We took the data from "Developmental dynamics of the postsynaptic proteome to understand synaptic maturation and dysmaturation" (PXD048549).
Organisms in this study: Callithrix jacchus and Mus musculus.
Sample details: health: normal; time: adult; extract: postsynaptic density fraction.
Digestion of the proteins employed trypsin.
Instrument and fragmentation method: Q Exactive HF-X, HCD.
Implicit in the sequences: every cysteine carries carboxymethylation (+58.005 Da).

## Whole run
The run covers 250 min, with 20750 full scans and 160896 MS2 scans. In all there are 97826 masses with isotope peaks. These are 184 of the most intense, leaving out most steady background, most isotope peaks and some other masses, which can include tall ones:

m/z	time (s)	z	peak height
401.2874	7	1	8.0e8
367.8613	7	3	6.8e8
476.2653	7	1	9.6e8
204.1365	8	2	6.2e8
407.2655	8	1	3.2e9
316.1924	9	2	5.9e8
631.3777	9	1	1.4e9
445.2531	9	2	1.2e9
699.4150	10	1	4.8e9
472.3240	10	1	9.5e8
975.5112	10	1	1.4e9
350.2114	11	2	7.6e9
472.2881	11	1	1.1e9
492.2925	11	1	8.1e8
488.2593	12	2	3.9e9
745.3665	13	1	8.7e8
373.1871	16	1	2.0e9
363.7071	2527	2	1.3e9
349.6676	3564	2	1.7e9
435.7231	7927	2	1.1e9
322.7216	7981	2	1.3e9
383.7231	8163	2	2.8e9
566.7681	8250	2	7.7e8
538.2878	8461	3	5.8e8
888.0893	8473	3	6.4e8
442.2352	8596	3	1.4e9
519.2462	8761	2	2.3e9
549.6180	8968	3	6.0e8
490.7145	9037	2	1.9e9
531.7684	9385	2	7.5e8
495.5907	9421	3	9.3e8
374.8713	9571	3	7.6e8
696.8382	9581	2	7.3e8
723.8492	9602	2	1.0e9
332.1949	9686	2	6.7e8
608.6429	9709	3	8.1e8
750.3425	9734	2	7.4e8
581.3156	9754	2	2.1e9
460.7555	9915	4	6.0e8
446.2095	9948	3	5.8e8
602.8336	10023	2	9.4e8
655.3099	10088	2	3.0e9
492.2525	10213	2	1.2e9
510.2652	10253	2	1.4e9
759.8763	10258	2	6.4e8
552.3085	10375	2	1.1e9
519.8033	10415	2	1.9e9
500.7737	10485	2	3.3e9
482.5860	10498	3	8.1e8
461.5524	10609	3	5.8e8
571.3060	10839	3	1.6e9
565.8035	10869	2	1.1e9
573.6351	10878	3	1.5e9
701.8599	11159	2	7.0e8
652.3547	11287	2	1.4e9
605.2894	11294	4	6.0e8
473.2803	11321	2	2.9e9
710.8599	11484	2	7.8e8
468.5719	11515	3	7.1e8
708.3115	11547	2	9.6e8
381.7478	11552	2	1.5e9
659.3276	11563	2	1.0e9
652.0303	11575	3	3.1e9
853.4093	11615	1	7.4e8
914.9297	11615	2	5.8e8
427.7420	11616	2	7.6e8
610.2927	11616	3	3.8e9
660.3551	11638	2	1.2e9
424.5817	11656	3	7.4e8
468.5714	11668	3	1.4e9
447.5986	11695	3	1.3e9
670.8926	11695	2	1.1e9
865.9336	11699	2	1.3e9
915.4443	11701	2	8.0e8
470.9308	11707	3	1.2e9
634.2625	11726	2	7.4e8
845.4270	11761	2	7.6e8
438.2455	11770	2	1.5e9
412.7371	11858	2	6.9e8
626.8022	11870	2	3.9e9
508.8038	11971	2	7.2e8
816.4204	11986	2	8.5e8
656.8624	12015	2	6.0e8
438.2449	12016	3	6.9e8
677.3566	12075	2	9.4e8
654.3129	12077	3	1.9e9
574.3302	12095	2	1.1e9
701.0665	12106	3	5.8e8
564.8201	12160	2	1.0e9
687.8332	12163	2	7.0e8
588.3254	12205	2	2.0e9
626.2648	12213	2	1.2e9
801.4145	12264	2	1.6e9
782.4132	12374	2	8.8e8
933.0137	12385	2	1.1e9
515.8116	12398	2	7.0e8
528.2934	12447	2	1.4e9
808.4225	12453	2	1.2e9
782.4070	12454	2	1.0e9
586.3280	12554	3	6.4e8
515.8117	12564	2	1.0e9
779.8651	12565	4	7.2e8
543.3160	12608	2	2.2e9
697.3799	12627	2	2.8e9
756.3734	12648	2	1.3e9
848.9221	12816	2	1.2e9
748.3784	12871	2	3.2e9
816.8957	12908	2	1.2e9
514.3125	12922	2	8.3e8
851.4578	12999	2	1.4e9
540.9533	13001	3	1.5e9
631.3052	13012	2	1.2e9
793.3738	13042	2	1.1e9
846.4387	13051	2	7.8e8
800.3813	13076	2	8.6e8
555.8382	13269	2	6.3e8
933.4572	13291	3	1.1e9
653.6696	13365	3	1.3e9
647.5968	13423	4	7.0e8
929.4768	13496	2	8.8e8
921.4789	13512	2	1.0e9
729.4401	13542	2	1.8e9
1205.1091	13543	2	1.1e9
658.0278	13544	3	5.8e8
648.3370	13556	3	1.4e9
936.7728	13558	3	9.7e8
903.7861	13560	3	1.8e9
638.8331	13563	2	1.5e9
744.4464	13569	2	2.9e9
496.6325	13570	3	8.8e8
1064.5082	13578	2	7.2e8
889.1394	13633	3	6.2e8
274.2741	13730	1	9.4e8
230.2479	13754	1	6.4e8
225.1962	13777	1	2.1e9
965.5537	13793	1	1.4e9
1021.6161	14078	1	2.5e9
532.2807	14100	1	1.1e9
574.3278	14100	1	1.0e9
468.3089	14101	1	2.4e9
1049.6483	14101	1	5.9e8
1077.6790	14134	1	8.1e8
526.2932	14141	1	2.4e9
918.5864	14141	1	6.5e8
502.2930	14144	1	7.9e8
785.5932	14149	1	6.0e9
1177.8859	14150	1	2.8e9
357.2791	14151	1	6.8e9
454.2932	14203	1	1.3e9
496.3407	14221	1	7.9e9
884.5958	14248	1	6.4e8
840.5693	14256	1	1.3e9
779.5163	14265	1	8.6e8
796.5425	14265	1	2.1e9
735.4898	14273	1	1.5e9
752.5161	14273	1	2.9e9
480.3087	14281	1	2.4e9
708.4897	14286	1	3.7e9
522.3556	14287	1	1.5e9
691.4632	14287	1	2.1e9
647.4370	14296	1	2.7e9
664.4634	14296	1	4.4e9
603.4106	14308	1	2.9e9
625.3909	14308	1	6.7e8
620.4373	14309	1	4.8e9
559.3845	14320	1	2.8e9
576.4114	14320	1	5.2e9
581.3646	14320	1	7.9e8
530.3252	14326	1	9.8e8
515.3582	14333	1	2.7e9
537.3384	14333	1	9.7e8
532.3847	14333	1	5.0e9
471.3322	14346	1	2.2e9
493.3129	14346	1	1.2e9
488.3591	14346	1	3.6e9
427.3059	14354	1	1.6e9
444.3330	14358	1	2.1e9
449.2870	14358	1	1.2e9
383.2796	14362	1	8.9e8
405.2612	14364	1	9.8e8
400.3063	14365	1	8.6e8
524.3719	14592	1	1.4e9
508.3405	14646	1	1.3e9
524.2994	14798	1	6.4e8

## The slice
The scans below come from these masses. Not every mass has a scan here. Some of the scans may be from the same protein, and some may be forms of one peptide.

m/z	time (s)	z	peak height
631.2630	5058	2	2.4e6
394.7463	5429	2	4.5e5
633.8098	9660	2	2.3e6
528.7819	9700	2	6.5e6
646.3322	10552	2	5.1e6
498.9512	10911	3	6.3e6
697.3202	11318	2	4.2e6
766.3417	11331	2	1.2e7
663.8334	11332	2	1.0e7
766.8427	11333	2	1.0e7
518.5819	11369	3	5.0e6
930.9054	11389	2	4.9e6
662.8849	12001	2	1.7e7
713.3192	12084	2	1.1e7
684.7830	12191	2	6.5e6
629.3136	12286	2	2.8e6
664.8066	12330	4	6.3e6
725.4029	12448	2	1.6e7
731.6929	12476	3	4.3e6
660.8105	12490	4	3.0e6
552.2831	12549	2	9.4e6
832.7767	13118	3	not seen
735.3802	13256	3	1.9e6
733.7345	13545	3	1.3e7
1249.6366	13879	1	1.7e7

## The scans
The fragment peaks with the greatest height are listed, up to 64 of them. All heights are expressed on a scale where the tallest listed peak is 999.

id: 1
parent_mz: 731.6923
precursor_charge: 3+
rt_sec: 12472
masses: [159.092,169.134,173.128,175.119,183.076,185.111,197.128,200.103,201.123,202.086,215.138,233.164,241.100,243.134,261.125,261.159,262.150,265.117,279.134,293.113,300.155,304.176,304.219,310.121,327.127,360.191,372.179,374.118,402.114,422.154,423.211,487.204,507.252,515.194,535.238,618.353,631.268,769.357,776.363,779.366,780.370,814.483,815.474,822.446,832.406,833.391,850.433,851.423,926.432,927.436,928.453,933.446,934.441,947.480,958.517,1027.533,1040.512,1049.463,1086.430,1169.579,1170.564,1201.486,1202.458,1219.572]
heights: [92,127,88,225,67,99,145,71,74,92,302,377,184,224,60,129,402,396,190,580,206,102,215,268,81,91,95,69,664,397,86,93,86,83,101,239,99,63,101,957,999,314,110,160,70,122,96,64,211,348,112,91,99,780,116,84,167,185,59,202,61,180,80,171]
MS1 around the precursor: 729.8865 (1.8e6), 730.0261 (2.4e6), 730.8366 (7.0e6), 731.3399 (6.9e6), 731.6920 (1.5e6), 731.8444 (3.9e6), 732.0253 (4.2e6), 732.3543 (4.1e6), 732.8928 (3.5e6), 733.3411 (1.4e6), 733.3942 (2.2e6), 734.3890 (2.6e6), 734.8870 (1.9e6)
Candidate: AQDAGVYQCLASNPVGTVVSR
Est. probability: 0.65
Also possible: other, probability 0.35
Source protein: Contactin-3 (CNTN2, U3E7A1), if the peptide is right
Interpreted peaks: {"y1": 175.119, "b2-NH3": 183.076, "b2": 200.103, "y2": 262.150, "y6": 618.353, "y8": 814.483, "b8": 833.391}
Likely co-fragmented peptide: YEELFPAFSDSR, charge 2, m/z 730.83; its peaks: b2 293.113, b3 422.154, b4 535.238, b6 779.366, y8 926.432

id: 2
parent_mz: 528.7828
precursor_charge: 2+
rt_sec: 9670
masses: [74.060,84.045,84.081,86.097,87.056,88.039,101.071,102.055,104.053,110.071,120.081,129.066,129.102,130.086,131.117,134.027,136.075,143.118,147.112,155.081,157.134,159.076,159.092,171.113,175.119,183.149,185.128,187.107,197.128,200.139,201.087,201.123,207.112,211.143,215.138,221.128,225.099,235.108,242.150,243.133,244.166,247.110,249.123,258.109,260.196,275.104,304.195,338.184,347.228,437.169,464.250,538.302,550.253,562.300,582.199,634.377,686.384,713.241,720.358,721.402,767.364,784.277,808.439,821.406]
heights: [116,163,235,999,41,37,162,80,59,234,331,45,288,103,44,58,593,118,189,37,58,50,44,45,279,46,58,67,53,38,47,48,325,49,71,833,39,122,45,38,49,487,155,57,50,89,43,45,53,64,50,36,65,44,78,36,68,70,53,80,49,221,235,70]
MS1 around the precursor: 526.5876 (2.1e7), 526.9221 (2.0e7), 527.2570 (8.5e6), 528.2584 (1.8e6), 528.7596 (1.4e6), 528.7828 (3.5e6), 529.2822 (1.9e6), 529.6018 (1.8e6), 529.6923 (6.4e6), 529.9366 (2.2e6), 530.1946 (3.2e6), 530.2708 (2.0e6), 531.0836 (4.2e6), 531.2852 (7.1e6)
Candidate: TFSSSSLSLK
Est. probability: 0.45
Also possible: TFSSSSLSIK, probability 0.45; other, probability 0.10
Leucine and isoleucine cannot be told apart here.
Source protein: Contactin-3 (CNTN2, U3E7A1)
Interpreted peaks, taking the likeliest candidate: {"a1": 74.060, "imm(K-NH3)": 84.081, "imm(L/I)": 86.097, "imm(F)": 120.081, "y1-H2O": 129.102, "y1-NH3": 130.086, "y1": 147.112, "a2": 221.128, "b2": 249.123, "y2": 260.196, "y3": 347.228, "y6": 634.377, "y7": 721.402, "y8": 808.439}

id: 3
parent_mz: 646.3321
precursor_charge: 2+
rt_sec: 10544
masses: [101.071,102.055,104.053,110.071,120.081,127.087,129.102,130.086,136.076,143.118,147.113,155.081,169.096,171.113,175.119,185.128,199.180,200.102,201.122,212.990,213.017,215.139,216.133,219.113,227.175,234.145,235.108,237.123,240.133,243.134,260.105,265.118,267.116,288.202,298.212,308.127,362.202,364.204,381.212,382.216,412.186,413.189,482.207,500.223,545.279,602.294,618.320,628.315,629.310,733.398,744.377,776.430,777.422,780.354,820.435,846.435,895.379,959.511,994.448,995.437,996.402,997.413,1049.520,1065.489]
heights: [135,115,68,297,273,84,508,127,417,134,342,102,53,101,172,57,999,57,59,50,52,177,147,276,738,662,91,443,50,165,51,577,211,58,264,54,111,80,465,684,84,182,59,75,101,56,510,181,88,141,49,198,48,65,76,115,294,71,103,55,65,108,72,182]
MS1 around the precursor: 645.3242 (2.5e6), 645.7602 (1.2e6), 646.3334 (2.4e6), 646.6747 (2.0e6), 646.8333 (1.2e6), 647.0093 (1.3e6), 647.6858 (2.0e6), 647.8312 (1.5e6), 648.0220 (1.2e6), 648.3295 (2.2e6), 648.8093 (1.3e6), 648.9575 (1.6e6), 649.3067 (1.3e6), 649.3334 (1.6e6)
Candidate: ILAVN[Deamidated]GCSITNK
Est. probability: 0.99
Source protein: Membrane-associated guanylate kinase, WW and PDZ domain-containing protein 1 (Magi1, Q6RHR9, Mus musculus)
Interpreted peaks: {"y1-H2O": 129.102, "y1-NH3": 130.086, "y1": 147.113, "a2": 199.180, "b2": 227.175, "b3": 298.212, "y3": 362.202, "y7": 780.354, "y8": 895.379, "y9": 994.448, "y10": 1065.489}

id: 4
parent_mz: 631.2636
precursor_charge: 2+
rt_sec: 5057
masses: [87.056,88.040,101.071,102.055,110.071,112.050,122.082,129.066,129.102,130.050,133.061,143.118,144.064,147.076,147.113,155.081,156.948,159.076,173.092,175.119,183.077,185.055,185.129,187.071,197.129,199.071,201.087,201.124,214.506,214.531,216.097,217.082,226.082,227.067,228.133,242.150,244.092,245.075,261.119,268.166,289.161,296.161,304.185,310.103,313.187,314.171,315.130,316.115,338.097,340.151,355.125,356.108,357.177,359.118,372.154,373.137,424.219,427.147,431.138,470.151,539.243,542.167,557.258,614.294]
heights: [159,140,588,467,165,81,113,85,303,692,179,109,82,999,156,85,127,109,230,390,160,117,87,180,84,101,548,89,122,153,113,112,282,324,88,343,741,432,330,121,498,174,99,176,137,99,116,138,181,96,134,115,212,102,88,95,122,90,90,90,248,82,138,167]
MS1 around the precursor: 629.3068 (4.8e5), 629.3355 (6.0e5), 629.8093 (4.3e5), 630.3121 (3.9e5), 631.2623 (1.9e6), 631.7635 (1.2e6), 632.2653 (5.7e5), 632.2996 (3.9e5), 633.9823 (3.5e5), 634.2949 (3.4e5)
Candidate: EALQDAEDENQ
Est. probability: 0.99
Source protein: 14-3-3 protein epsilon (YWHAE, F7GZ27)
Interpreted peaks: {"imm(N)": 87.056, "imm(D)": 88.040, "imm(Q)": 101.071, "a1": 102.055, "y1-H2O": 129.066, "y1-NH3": 130.050, "y1": 147.076, "a2": 173.092, "b2-H2O": 183.077, "b2": 201.087, "y2-NH3": 244.092, "y2": 261.119, "b3-H2O": 296.161, "internal-ALQ": 313.187, "b3": 314.171, "internal-QDA": 315.130, "internal-DAE": 316.115, "internal-LQD": 357.177, "internal-DEN": 359.118, "y3-H2O": 372.154, "y3-NH3": 373.137, "b4-H2O": 424.219, "internal-DAED": 431.138, "b5-H2O": 539.243, "b5": 557.258}

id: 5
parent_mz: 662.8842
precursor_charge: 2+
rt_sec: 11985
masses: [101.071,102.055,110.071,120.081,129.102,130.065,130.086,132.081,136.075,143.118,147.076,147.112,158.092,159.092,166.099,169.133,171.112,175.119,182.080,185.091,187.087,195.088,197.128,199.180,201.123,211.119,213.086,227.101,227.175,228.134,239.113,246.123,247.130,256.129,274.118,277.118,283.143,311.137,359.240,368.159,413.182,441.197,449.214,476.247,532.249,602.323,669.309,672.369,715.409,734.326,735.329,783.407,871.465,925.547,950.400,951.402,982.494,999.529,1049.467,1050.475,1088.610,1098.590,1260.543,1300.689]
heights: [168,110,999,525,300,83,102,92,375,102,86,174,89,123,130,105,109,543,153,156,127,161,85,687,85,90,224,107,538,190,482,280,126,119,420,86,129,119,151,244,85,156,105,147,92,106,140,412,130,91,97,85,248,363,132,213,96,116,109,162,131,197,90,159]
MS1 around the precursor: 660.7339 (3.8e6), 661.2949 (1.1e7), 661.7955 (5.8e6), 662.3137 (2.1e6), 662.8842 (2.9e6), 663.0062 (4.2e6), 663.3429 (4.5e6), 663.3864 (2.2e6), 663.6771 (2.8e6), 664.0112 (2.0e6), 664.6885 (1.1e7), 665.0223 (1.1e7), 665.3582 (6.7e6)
Candidate: IIVQAQPEWLK
Est. probability: 0.99
Source protein: Contactin-3 (CNTN2, U3E7A1)
Interpreted peaks: {"imm(Q)": 101.071, "imm(E)": 102.055, "y1-H2O": 129.102, "y1-NH3": 130.086, "y1": 147.112, "imm(W)": 159.092, "a2": 199.180, "b2": 227.175, "internal-PEW": 413.182, "y5": 672.369, "y6-NH3": 783.407, "y7": 871.465, "y8-NH3": 982.494, "y8": 999.529, "y9": 1098.590}

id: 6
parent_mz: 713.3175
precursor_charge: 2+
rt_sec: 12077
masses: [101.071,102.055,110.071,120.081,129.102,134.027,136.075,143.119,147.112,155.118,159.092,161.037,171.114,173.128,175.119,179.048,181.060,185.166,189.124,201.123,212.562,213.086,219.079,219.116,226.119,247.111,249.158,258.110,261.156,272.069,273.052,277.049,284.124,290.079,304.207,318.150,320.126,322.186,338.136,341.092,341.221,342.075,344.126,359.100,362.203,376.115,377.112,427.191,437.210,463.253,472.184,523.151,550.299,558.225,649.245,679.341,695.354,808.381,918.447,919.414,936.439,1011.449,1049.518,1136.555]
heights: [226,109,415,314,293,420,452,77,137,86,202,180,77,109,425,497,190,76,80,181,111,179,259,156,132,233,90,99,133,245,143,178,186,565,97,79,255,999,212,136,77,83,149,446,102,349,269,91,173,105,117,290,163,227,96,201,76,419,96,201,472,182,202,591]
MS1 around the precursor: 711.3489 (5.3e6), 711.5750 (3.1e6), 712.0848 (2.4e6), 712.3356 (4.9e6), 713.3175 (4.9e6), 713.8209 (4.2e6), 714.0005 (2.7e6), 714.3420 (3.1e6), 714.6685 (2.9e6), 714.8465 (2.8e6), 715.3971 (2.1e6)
Candidate: CQSLQEELDFR
Est. probability: 0.99
Source protein: Lamin-B2 (LMNB2, U3BDJ1)
Interpreted peaks: {"imm(Q)": 101.071, "imm(E)": 102.055, "imm(F)": 120.081, "a1": 134.027, "internal-SL-CO": 173.128, "y1": 175.119, "internal-SL": 201.123, "b2-H2O": 272.069, "b2-NH3": 273.052, "b2": 290.079, "y2": 322.186, "b3-H2O": 359.100, "b3": 377.112, "y3": 437.210, "b4-H2O": 472.184, "y4": 550.299, "y5": 679.341, "y6": 808.381, "y7-NH3": 919.414, "y7": 936.439, "y8": 1049.518, "y9": 1136.555}

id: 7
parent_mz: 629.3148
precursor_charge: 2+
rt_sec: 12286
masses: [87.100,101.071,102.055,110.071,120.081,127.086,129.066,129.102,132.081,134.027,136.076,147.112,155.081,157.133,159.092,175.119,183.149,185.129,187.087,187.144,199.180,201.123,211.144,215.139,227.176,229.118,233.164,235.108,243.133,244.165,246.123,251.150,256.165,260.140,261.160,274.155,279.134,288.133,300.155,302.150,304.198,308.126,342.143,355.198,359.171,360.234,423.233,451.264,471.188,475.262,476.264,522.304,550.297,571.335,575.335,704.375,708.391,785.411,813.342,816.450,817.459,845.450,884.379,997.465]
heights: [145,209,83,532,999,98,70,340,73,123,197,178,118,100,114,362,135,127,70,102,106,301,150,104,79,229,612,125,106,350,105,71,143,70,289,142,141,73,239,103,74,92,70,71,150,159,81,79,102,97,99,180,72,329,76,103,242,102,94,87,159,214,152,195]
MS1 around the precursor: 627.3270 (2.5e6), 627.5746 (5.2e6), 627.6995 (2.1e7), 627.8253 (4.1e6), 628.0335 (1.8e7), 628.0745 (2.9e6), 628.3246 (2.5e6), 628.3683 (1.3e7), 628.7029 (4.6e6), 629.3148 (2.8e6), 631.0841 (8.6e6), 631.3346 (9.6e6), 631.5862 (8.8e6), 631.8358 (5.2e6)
Candidate: FLLADNLYCK
Est. probability: 0.99
Source protein: Prefoldin subunit 3 (VBP1, A0A8I3W6V2)
Interpreted peaks: {"imm(F)": 120.081, "y1-H2O": 129.102, "imm(Y)": 136.076, "y1": 147.112, "a2": 233.164, "b2": 261.160, "internal-LAD": 300.155, "y2": 308.126, "y3": 471.188, "y6": 813.342, "y7": 884.379, "y8": 997.465}

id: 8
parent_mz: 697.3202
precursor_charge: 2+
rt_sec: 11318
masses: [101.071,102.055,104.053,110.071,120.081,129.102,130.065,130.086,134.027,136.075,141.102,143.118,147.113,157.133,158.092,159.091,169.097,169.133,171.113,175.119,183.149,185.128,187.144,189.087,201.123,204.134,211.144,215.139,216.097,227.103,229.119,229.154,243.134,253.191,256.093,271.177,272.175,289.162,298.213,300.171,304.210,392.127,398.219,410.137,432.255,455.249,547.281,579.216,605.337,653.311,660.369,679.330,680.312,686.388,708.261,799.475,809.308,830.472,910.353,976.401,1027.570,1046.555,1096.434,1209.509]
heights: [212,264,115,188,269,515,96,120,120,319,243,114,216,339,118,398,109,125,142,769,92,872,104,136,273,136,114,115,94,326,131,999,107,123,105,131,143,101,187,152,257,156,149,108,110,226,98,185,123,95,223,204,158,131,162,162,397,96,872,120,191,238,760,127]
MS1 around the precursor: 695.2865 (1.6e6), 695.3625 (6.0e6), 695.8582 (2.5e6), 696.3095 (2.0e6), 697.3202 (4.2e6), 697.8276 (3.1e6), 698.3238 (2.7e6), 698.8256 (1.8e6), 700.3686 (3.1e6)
Candidate: IAIWTTECENR
Est. probability: 0.90
Source protein: Eukaryotic translation initiation factor 4E (Eif4e, P63073, Mus musculus)
Interpreted peaks: {"imm(E)": 102.055, "a2": 157.133, "y1-NH3": 158.092, "imm(W)": 159.091, "y1": 175.119, "b2": 185.128, "y2": 289.162, "b3": 298.213, "y4": 579.216, "b6": 686.388, "y5": 708.261, "y6": 809.308, "y7": 910.353, "y8": 1096.434, "y9": 1209.509}

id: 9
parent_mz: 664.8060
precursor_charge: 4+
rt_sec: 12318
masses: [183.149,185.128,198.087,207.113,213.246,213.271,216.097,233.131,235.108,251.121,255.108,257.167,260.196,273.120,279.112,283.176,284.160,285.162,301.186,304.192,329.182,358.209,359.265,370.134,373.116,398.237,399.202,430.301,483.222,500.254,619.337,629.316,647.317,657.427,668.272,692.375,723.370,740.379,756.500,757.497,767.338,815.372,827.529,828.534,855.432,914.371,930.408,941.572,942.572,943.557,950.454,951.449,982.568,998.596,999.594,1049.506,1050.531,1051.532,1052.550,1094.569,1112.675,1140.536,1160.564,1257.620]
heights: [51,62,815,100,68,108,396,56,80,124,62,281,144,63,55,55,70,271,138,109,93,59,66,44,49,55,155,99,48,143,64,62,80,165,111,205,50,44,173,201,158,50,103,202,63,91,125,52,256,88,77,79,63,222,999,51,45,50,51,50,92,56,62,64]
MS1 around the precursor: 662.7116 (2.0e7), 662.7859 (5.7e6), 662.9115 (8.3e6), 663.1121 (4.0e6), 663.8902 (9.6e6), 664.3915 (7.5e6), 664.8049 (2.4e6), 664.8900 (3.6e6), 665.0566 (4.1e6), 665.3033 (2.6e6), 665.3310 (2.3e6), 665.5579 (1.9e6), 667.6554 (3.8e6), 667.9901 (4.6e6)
Candidate: THEGWGVM[Oxidation]LPCNPPAHYPGLSYR
Est. probability: 0.90
Source protein: Contactin-3 (CNTN2, U3E7A1)
Interpreted peaks: {"y11 2+": 629.316, "b6": 668.272, "y6": 692.375, "b7": 767.338, "y14 2+": 815.372, "y7": 855.432, "b8": 914.371, "y10": 1160.564, "y11": 1257.620}
Likely co-fragmented peptide: GSALGNAVNLAVLK, charge 2, m/z 663.89; its peaks: b3 216.097, y2 260.196, y4 430.301, y6 657.427, y8 827.529, y9 941.572

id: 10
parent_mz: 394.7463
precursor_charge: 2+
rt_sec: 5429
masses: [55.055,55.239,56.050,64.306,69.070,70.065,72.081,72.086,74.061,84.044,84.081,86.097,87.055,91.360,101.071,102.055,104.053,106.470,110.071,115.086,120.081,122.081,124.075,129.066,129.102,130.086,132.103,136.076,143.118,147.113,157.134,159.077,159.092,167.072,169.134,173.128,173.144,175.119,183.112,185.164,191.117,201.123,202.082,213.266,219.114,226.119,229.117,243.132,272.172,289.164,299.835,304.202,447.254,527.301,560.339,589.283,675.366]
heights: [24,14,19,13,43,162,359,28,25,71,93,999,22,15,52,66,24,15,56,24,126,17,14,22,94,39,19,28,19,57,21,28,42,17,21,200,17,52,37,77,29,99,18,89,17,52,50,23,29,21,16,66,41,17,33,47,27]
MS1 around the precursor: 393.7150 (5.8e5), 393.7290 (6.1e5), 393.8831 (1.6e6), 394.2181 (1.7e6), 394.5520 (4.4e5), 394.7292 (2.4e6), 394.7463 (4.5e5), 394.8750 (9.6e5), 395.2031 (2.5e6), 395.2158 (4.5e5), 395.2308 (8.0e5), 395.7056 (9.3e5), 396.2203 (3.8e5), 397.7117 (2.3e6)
Candidate: unassigned

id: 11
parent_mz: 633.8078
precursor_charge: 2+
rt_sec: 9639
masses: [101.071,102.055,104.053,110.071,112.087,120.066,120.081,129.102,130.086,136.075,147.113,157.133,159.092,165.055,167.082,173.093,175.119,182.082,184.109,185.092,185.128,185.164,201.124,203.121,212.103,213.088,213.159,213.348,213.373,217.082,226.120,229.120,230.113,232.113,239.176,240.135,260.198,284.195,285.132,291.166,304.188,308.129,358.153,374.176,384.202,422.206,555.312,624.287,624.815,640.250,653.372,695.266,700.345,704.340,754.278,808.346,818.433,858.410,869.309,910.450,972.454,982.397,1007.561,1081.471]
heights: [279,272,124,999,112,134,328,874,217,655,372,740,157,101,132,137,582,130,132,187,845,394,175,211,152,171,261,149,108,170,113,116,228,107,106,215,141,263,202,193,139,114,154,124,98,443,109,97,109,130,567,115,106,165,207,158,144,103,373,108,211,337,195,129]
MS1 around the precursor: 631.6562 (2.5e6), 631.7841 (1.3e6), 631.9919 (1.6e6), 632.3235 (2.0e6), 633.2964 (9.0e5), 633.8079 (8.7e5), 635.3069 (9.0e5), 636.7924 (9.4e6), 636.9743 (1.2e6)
Candidate: HFVSQTTGNLY
Est. probability: 0.75
Also possible: other, probability 0.25
Source protein: Contactin-3 (CNTN2, U3E7A1), if the peptide is right
Interpreted peaks: {"imm(Q)": 101.071, "imm(H)": 110.071, "imm(F)": 120.081, "imm(Y)": 136.075, "y1": 182.082, "b2": 285.132, "b3": 384.202, "parent-H2O 2+": 624.815, "b6": 700.345, "b8": 858.410, "b9": 972.454}

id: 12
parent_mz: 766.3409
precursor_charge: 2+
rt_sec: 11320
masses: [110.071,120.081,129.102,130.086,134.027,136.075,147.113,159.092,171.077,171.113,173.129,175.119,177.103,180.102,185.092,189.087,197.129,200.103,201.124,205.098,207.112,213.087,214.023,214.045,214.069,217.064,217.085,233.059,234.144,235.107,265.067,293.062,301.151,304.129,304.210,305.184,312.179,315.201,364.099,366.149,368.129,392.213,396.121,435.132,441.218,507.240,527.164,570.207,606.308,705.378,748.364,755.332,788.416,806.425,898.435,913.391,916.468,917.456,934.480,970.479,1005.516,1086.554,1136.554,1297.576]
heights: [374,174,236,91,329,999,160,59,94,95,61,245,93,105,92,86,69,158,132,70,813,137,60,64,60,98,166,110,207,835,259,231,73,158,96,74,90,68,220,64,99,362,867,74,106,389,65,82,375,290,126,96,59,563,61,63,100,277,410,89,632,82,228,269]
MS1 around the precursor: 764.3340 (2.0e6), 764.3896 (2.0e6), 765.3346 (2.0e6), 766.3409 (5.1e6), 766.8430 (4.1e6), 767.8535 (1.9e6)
Candidate: YACMAQTVVDSASK
Est. probability: 0.99
Source protein: Contactin-3 (CNTN2, U3E7A1)
Interpreted peaks: {"y1-H2O": 129.102, "y1-NH3": 130.086, "imm(Y)": 136.075, "y1": 147.113, "internal-TV-CO": 173.129, "internal-AQ": 200.103, "internal-TV": 201.124, "a2": 207.112, "internal-AC": 233.059, "y2": 234.144, "b2": 235.107, "internal-CM-CO": 265.067, "internal-CM": 293.062, "internal-AQT": 301.151, "y3": 305.184, "internal-ACM": 364.099, "a3": 368.129, "y4": 392.213, "b3": 396.121, "y5": 507.240, "b4": 527.164, "y6": 606.308, "y7": 705.378, "y8-H2O": 788.416, "y8": 806.425, "y9-H2O": 916.468, "y9-NH3": 917.456, "y9": 934.480, "y10": 1005.516, "y11": 1136.554, "y12": 1297.576}

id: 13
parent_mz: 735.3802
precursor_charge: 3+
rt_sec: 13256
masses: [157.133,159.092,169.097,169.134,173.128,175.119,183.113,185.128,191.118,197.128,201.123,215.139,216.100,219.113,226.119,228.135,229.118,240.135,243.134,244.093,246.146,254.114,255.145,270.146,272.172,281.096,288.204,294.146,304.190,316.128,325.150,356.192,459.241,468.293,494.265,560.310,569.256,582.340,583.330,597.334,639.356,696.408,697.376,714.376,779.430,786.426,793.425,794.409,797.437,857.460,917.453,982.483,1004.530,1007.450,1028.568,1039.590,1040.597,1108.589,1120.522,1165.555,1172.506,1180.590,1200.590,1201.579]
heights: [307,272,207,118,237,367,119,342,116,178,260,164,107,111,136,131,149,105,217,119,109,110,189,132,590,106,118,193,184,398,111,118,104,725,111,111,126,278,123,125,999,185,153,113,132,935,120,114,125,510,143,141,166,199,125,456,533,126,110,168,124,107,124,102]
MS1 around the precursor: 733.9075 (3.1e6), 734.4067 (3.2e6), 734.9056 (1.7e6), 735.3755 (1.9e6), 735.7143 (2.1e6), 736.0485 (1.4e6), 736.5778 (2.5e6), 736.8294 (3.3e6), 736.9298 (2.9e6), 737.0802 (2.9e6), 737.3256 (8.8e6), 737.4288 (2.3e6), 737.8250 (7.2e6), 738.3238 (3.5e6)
Candidate: ALVGQQVTLECFAFGNPVPR
Est. probability: 0.99
Source protein: Contactin-3 (CNTN2, U3E7A1)
Interpreted peaks: {"a2": 157.133, "internal-PV-CO": 169.134, "internal-VT-CO": 173.128, "y1": 175.119, "internal-VT-H2O": 183.113, "b2": 185.128, "internal-FA-CO": 191.118, "internal-PV": 197.128, "internal-VT": 201.123, "internal-TL": 215.139, "internal-FA": 219.113, "internal-QV": 228.135, "internal-LE": 243.134, "y2-NH3": 255.145, "y2": 272.172, "internal-QQV": 356.192, "y4": 468.293, "y5": 582.340, "b6": 597.334, "y6": 639.356, "b7": 696.408, "y7": 786.426, "y8": 857.460, "y9": 1004.530, "y10": 1165.555, "b11": 1200.590}

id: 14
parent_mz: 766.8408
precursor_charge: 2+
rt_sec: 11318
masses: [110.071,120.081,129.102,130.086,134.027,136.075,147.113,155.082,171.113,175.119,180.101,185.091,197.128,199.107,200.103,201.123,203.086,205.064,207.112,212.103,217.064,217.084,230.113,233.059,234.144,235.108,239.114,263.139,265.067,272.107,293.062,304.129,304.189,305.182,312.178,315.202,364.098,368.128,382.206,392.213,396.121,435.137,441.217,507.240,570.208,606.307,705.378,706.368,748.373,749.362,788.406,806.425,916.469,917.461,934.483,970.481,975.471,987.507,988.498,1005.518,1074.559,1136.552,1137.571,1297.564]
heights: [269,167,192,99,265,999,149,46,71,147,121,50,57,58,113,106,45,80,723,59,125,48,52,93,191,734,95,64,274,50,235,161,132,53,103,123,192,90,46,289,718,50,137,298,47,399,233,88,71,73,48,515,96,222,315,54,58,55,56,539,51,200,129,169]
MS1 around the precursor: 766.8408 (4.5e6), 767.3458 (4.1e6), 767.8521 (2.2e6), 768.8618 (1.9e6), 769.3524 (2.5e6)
Candidate: YACMAQTVVDSASK at M+1
Est. probability: 0.99
Source protein: Contactin-3 (CNTN2, U3E7A1)
Interpreted peaks: {"y1-H2O": 129.102, "y1-NH3": 130.086, "imm(Y)": 136.075, "y1": 147.113, "internal-AQ": 200.103, "internal-TV": 201.123, "internal-MA": 203.086, "internal-AC-CO": 205.064, "a2": 207.112, "internal-QT-H2O": 212.103, "internal-QT": 230.113, "internal-AC": 233.059, "y2": 234.144, "b2": 235.108, "internal-CM-CO": 265.067, "internal-CM": 293.062, "y3": 305.182, "internal-ACM": 364.098, "a3": 368.128, "y4": 392.213, "b3": 396.121, "internal-ACMA": 435.137, "y5": 507.240, "y6": 606.307, "y7": 705.378, "y8-H2O": 788.406, "y8": 806.425, "y9-H2O": 916.469, "y9-NH3": 917.461, "y9": 934.483, "y10-H2O": 987.507, "y10-NH3": 988.498, "y10": 1005.518, "y11": 1136.552, "y12": 1297.564}

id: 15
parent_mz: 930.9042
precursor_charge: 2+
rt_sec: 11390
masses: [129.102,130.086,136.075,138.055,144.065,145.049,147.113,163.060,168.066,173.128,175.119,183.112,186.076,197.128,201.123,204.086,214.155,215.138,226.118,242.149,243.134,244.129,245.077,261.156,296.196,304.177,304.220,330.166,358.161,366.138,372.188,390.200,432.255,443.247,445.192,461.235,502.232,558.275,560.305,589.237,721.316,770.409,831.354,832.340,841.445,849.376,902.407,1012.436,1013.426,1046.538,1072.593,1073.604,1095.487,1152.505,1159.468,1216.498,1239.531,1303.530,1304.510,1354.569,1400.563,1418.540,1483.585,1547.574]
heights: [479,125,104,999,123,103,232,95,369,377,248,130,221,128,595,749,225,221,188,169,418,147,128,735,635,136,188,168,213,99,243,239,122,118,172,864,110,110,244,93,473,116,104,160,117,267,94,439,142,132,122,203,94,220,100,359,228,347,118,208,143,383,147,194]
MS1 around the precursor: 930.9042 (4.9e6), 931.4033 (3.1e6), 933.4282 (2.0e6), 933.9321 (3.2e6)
Candidate: LSLEDSGM[Oxidation]YQCVAENK
Est. probability: 0.99
Source protein: Contactin-3 (CNTN2, U3E7A1)
Interpreted peaks: {"y1-H2O": 129.102, "y1-NH3": 130.086, "imm(Y)": 136.075, "y1": 147.113, "a2": 173.128, "b2-H2O": 183.112, "b2": 201.123, "internal-LE-CO": 215.138, "internal-LE": 243.134, "y2-NH3": 244.129, "internal-ED": 245.077, "y2": 261.156, "b3-H2O": 296.196, "internal-SLE": 330.166, "internal-LED": 358.161, "y3-H2O": 372.188, "y3": 390.200, "b4": 443.247, "internal-SLED": 445.192, "y4": 461.235, "b5": 558.275, "y5": 560.305, "y6": 721.316, "b8-H2O": 831.354, "y7-NH3": 832.340, "b8": 849.376, "b9": 1012.436, "y9": 1159.468, "y10": 1216.498, "y11-CH4SO": 1239.531, "y11": 1303.530, "b12": 1400.563, "y12": 1418.540, "y13": 1547.574}

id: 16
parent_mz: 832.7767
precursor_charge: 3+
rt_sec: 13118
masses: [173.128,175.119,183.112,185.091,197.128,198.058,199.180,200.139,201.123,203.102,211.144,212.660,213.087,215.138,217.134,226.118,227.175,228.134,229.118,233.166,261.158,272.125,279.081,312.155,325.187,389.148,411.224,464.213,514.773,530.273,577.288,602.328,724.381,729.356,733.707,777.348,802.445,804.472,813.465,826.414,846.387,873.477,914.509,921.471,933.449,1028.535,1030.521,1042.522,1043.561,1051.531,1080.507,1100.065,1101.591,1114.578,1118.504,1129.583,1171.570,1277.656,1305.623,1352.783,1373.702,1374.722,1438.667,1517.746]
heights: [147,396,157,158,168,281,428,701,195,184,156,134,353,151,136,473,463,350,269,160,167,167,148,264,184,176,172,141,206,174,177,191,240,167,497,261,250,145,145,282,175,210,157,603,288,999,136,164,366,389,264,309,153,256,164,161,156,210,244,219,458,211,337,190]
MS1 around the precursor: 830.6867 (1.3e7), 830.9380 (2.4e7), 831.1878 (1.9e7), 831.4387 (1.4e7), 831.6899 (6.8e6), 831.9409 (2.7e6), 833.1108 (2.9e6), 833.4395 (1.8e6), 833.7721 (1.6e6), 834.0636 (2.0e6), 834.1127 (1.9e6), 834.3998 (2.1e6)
Candidate: LLAPPGPDSFKPFTPESLANIER
Est. probability: 0.90
Source protein: Sodium channel protein (SCN8A, F7GQJ8)
Interpreted peaks: {"y1": 175.119, "a2": 199.180, "b2": 227.175, "internal-PPGPD": 464.213, "y9 2+": 514.773, "y5": 602.328, "y20 3+": 733.707, "y7": 802.445, "y9": 1028.535, "y19-H2O 2+": 1042.522, "y19 2+": 1051.531, "y20 2+": 1100.065, "y10": 1129.583, "y12": 1373.702}

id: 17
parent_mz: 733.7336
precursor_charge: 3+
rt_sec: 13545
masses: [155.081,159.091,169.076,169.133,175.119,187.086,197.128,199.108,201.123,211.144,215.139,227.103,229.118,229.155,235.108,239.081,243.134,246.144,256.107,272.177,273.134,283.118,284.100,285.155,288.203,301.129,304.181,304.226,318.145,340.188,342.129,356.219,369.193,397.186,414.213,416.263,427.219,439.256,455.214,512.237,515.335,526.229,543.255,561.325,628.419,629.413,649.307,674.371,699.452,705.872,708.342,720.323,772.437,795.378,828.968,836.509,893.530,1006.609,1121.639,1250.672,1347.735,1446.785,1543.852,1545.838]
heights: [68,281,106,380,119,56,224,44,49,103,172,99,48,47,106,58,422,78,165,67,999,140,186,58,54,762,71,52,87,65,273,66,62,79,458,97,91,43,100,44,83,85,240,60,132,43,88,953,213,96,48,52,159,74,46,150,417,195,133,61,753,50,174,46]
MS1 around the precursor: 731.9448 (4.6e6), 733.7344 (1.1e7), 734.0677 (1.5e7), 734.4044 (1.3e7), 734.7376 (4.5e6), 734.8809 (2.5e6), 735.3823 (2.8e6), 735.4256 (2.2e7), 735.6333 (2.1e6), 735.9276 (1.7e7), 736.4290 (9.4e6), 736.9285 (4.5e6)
Candidate: NWIEIPVPEDIGHALVQIR
Est. probability: 0.99
Source protein: Contactin-3 (CNTN2, U3E7A1)
Interpreted peaks: {"imm(W)": 159.091, "internal-PV-CO": 169.133, "y1": 175.119, "internal-PV": 197.128, "internal-PE-CO": 199.108, "internal-DI-CO": 201.123, "internal-IP": 211.144, "internal-IE-CO": 215.139, "internal-PE": 227.103, "internal-DI": 229.118, "internal-IE": 243.134, "a2": 273.134, "b2-H2O": 283.118, "b2-NH3": 284.100, "y2": 288.203, "b2": 301.129, "internal-EIP": 340.188, "internal-PED": 342.129, "internal-IEI": 356.219, "b3-NH3": 397.186, "b3": 414.213, "y3": 416.263, "internal-EIPV": 439.256, "internal-PEDI": 455.214, "internal-PEDIG": 512.237, "y4": 515.335, "b4-NH3": 526.229, "b4": 543.255, "y10 2+": 561.325, "y5": 628.419, "y12 2+": 674.371, "y6": 699.452, "y14 2+": 772.437, "y15 2+": 828.968, "y7": 836.509, "y8": 893.530, "y9": 1006.609, "y10": 1121.639, "y11": 1250.672, "y12": 1347.735, "y13": 1446.785, "y14": 1543.852}

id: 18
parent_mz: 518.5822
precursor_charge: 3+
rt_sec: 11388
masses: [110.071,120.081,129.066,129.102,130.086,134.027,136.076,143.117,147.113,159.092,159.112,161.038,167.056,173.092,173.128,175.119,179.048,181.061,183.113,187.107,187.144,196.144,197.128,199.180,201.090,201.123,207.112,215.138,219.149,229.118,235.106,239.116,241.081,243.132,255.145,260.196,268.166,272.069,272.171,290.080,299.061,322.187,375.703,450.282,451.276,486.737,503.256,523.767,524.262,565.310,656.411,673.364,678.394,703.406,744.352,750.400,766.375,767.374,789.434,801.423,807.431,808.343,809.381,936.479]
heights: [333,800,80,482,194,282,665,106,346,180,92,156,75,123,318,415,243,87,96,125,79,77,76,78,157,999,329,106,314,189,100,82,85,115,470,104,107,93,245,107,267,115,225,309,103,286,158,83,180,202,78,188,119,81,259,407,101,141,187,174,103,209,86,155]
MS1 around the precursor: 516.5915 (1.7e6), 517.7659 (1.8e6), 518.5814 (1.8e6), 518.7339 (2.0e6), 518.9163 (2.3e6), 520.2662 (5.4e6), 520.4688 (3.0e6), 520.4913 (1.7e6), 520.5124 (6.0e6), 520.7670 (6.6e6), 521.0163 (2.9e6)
Compared with scan 6, the neutral mass is about 128.10 Da heavier. The peaks in common include scan 6's b2. Moved by the same mass: that scan's y2 to 450.282 (y3 here), y3 to 565.310 (y4 here), y4 to 678.394 (y5 here), y5 to 807.431 (y6 here), y6 to 936.479 (y7 here).
Candidate: CQSLQEELDFRK
Est. probability: 0.99
Source protein: Lamin-B2 (LMNB2, U3BDJ1)
Interpreted peaks: {"imm(F)": 120.081, "y1-H2O": 129.102, "y1-NH3": 130.086, "a1": 134.027, "y1": 147.113, "b2-H2O": 272.069, "b2": 290.080, "y3": 450.282, "y8-H2O 2+": 523.767, "y8-NH3 2+": 524.262, "y4": 565.310, "y5": 678.394, "y6": 807.431, "y7": 936.479}

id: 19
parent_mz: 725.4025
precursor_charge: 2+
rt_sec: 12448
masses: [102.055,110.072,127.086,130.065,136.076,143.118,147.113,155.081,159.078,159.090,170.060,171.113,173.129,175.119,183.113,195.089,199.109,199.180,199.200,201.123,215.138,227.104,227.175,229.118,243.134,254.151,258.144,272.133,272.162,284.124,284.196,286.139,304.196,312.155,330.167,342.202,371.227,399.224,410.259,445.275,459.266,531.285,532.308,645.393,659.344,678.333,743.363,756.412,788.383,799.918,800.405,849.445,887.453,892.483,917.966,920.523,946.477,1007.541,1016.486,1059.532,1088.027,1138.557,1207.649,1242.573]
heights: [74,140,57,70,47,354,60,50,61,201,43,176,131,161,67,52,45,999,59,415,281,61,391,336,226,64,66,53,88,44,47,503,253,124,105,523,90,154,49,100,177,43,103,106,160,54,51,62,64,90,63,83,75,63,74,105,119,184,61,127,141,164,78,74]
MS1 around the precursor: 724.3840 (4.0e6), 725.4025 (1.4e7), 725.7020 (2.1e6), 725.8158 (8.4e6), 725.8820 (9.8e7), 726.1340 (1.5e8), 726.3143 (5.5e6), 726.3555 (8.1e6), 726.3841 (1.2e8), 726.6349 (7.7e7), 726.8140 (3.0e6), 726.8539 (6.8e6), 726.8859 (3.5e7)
Candidate: LESLSFQLSGLQK
Est. probability: 0.99
Source protein: Lamin-B2 (LMNB2, U3BDJ1)
Interpreted peaks: {"imm(E)": 102.055, "y1": 147.113, "a2": 215.138, "b2": 243.134, "y2-NH3": 258.144, "b3-H2O": 312.155, "b3": 330.167, "y3-NH3": 371.227, "y4": 445.275, "y5": 532.308, "y6": 645.393, "b6-H2O": 659.344, "y7-NH3": 756.412, "b7-NH3": 788.383, "y8": 920.523, "y9": 1007.541, "y11": 1207.649}

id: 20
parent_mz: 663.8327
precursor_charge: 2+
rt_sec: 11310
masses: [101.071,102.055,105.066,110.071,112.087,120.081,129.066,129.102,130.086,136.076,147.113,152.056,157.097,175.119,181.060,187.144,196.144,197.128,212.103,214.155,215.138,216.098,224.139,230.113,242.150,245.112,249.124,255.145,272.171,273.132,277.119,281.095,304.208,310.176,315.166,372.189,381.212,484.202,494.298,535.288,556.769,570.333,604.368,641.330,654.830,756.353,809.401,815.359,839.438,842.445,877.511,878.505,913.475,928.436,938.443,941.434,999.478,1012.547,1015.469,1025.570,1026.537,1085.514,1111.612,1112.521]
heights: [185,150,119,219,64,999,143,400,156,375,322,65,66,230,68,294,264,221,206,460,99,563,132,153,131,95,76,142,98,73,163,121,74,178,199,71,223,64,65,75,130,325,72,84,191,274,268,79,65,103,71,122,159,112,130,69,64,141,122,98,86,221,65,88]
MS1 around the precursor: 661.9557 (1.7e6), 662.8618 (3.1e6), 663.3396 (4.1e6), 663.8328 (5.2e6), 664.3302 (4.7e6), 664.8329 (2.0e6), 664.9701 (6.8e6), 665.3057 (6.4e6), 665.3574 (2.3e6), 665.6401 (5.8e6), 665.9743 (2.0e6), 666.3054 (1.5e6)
Candidate: QIFEGEEIAYK
Est. probability: 0.99
Source protein: Lamin-B2 (LMNB2, U3BDJ1)
Interpreted peaks: {"a1": 101.071, "imm(E)": 102.055, "imm(F)": 120.081, "y1-H2O": 129.102, "y1-NH3": 130.086, "imm(Y)": 136.076, "y1": 147.113, "a2": 214.155, "b2-H2O": 224.139, "b2": 242.150, "y2": 310.176, "b3-NH3": 372.189, "y3": 381.212, "y4": 494.298, "parent-H2O 2+": 654.830, "y7": 809.401, "b7-H2O": 815.359, "b8-H2O": 928.436, "y8": 938.443, "b9-H2O": 999.478, "y9": 1085.514}

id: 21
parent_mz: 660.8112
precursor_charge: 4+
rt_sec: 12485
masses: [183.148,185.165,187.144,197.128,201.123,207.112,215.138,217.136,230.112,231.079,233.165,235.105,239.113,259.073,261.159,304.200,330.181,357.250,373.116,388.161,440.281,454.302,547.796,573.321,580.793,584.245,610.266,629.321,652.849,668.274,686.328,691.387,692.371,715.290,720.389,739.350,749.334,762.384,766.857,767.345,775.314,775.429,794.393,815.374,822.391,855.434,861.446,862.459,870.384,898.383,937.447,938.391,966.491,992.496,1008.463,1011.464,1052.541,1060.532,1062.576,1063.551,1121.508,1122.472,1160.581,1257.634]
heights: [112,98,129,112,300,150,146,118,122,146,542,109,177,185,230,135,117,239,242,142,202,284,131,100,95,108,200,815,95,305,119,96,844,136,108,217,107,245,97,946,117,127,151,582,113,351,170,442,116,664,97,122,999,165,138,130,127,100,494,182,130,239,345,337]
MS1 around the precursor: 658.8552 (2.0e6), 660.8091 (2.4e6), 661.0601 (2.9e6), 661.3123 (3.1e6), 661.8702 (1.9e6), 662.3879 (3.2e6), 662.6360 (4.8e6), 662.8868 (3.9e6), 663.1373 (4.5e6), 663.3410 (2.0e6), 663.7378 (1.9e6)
Compared with scan 9, this peptide measures about 15.98 Da lighter. Shared peaks include scan 9's b6, b7, y6, y7, y10, y11, y11 2+ and y14 2+. Moved by the same mass: that scan's b8 to 898.383.
Candidate: THEGWGVMLPCNPPAHYPGLSYR
Est. probability: 0.99
Source protein: Contactin-3 (CNTN2, U3E7A1)
Interpreted peaks: {"internal-LS": 201.123, "internal-PC-CO": 231.079, "b2": 239.113, "internal-PC": 259.073, "internal-PCN": 373.116, "y10 2+": 580.793, "y11 2+": 629.321, "b6": 668.274, "y6": 692.371, "a7": 739.350, "b7-H2O": 749.334, "y13 2+": 766.857, "b7": 767.345, "y14 2+": 815.374, "y7": 855.434, "b8": 898.383, "y16 2+": 937.447, "y8": 992.496, "b9": 1011.464, "y10": 1160.581, "y11": 1257.634}

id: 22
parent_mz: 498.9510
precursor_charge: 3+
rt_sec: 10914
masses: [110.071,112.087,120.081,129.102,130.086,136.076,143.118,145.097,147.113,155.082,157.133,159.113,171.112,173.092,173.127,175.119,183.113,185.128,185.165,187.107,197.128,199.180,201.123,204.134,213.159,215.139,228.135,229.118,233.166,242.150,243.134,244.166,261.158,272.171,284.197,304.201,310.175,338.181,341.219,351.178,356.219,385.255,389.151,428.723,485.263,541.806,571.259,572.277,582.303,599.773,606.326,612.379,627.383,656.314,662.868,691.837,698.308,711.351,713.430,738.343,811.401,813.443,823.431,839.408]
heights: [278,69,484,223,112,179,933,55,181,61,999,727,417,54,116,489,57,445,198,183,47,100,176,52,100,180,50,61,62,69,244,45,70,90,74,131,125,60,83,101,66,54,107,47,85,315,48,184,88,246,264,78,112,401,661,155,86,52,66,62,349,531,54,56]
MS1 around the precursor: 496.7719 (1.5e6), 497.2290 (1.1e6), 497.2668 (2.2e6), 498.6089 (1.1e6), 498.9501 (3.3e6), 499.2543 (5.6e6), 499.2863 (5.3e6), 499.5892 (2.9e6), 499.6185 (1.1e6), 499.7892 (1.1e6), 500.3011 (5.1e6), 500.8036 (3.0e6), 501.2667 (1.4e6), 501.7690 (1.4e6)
Candidate: AVLELLQRPGNER
Est. probability: 0.99
Source protein: ArfGAP with dual PH domains 1 (ADAP1, A0A8I4A1P8)
Interpreted peaks: {"imm(R-NH3)": 112.087, "a2": 143.118, "b2": 171.112, "y1": 175.119, "b3": 284.197, "internal-LEL": 356.219, "y7 2+": 428.723, "y8 2+": 485.263, "y9 2+": 541.806, "y5": 572.277, "y10 2+": 606.326, "y11 2+": 662.868, "y6-NH3": 711.351, "y7-NH3": 839.408}

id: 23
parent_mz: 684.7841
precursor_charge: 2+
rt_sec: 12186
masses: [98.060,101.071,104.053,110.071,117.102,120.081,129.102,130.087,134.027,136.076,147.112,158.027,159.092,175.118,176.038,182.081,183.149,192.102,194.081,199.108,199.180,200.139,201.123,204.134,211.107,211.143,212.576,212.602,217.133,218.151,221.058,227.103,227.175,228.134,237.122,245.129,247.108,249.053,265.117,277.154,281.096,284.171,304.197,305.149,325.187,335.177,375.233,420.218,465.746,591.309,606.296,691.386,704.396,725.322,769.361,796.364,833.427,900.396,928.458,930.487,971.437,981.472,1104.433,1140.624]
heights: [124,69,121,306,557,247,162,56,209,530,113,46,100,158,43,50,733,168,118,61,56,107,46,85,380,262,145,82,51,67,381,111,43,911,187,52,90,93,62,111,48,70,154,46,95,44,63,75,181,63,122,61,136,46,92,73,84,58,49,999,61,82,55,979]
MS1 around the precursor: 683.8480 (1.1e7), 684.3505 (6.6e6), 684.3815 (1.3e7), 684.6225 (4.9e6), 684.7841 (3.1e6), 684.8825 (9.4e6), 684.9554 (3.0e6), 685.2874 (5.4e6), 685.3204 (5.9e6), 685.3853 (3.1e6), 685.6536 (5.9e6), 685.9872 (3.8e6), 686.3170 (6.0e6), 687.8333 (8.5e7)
Candidate: YTCFAENFMGK
Est. probability: 0.99
Source protein: Contactin-3 (CNTN2, U3E7A1)
Interpreted peaks: {"imm(M)": 104.053, "imm(F)": 120.081, "y1-H2O": 129.102, "y1-NH3": 130.087, "imm(Y)": 136.076, "y1": 147.112, "y2": 204.134, "a2": 237.122, "b2-H2O": 247.108, "b2": 265.117, "y3": 335.177, "y6": 725.322, "y7": 796.364, "y9": 1104.433}
Likely co-fragmented peptide: AMTHVINQGMAMYWGTSR, charge 3, m/z 685.32; its peaks: y1 175.118, y4 420.218, y5 606.296, y6 769.361, y7 900.396, y8 971.437

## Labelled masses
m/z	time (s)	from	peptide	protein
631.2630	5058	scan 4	EALQDAEDENQ	YWHAE
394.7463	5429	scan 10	no label	-
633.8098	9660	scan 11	HFVSQTTGNLY (uncertain)	CNTN2, if the peptide is right
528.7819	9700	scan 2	TFSSSSLSLK (I or L uncertain)	CNTN2
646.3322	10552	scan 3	ILAVN[Deamidated]GCSITNK	Magi1
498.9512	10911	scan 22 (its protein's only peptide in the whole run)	AVLELLQRPGNER	ADAP1 (rests on one peptide)
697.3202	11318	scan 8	IAIWTTECENR	Eif4e
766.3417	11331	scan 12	YACMAQTVVDSASK	CNTN2
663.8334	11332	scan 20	QIFEGEEIAYK	LMNB2
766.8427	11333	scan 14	YACMAQTVVDSASK at M+1	CNTN2
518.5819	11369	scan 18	CQSLQEELDFRK	LMNB2
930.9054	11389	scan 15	LSLEDSGM[Oxidation]YQCVAENK	CNTN2
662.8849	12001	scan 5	IIVQAQPEWLK	CNTN2
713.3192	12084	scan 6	CQSLQEELDFR	LMNB2
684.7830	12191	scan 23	YTCFAENFMGK	CNTN2
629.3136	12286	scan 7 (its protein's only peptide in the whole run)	FLLADNLYCK	VBP1 (rests on one peptide)
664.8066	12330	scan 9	THEGWGVM[Oxidation]LPCNPPAHYPGLSYR	CNTN2
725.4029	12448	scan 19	LESLSFQLSGLQK	LMNB2
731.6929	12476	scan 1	AQDAGVYQCLASNPVGTVVSR (uncertain)	CNTN2, if the peptide is right
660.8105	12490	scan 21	THEGWGVMLPCNPPAHYPGLSYR	CNTN2
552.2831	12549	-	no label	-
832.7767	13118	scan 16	LLAPPGPDSFKPFTPESLANIER	SCN8A
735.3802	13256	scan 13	ALVGQQVTLECFAFGNPVPR	CNTN2
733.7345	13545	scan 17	NWIEIPVPEDIGHALVQIR	CNTN2
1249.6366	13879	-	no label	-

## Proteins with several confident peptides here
- Scans 2, 5, 9, 12, 13, 14, 15, 17, 21 and 23: 8 peptides of Contactin-3 (CNTN2, U3E7A1). These scans cover residues 145-167, 251-270, 321-331, 385-400, 486-496, 585-598, 922-931 and 967-985 of its 1040 residues. Scans 1 and 11 may belong here too.
- Scans 6, 18, 19 and 20: 4 peptides of Lamin-B2 (LMNB2, U3BDJ1). These scans cover residues 212-223, 314-326 and 507-517 of its 621 residues.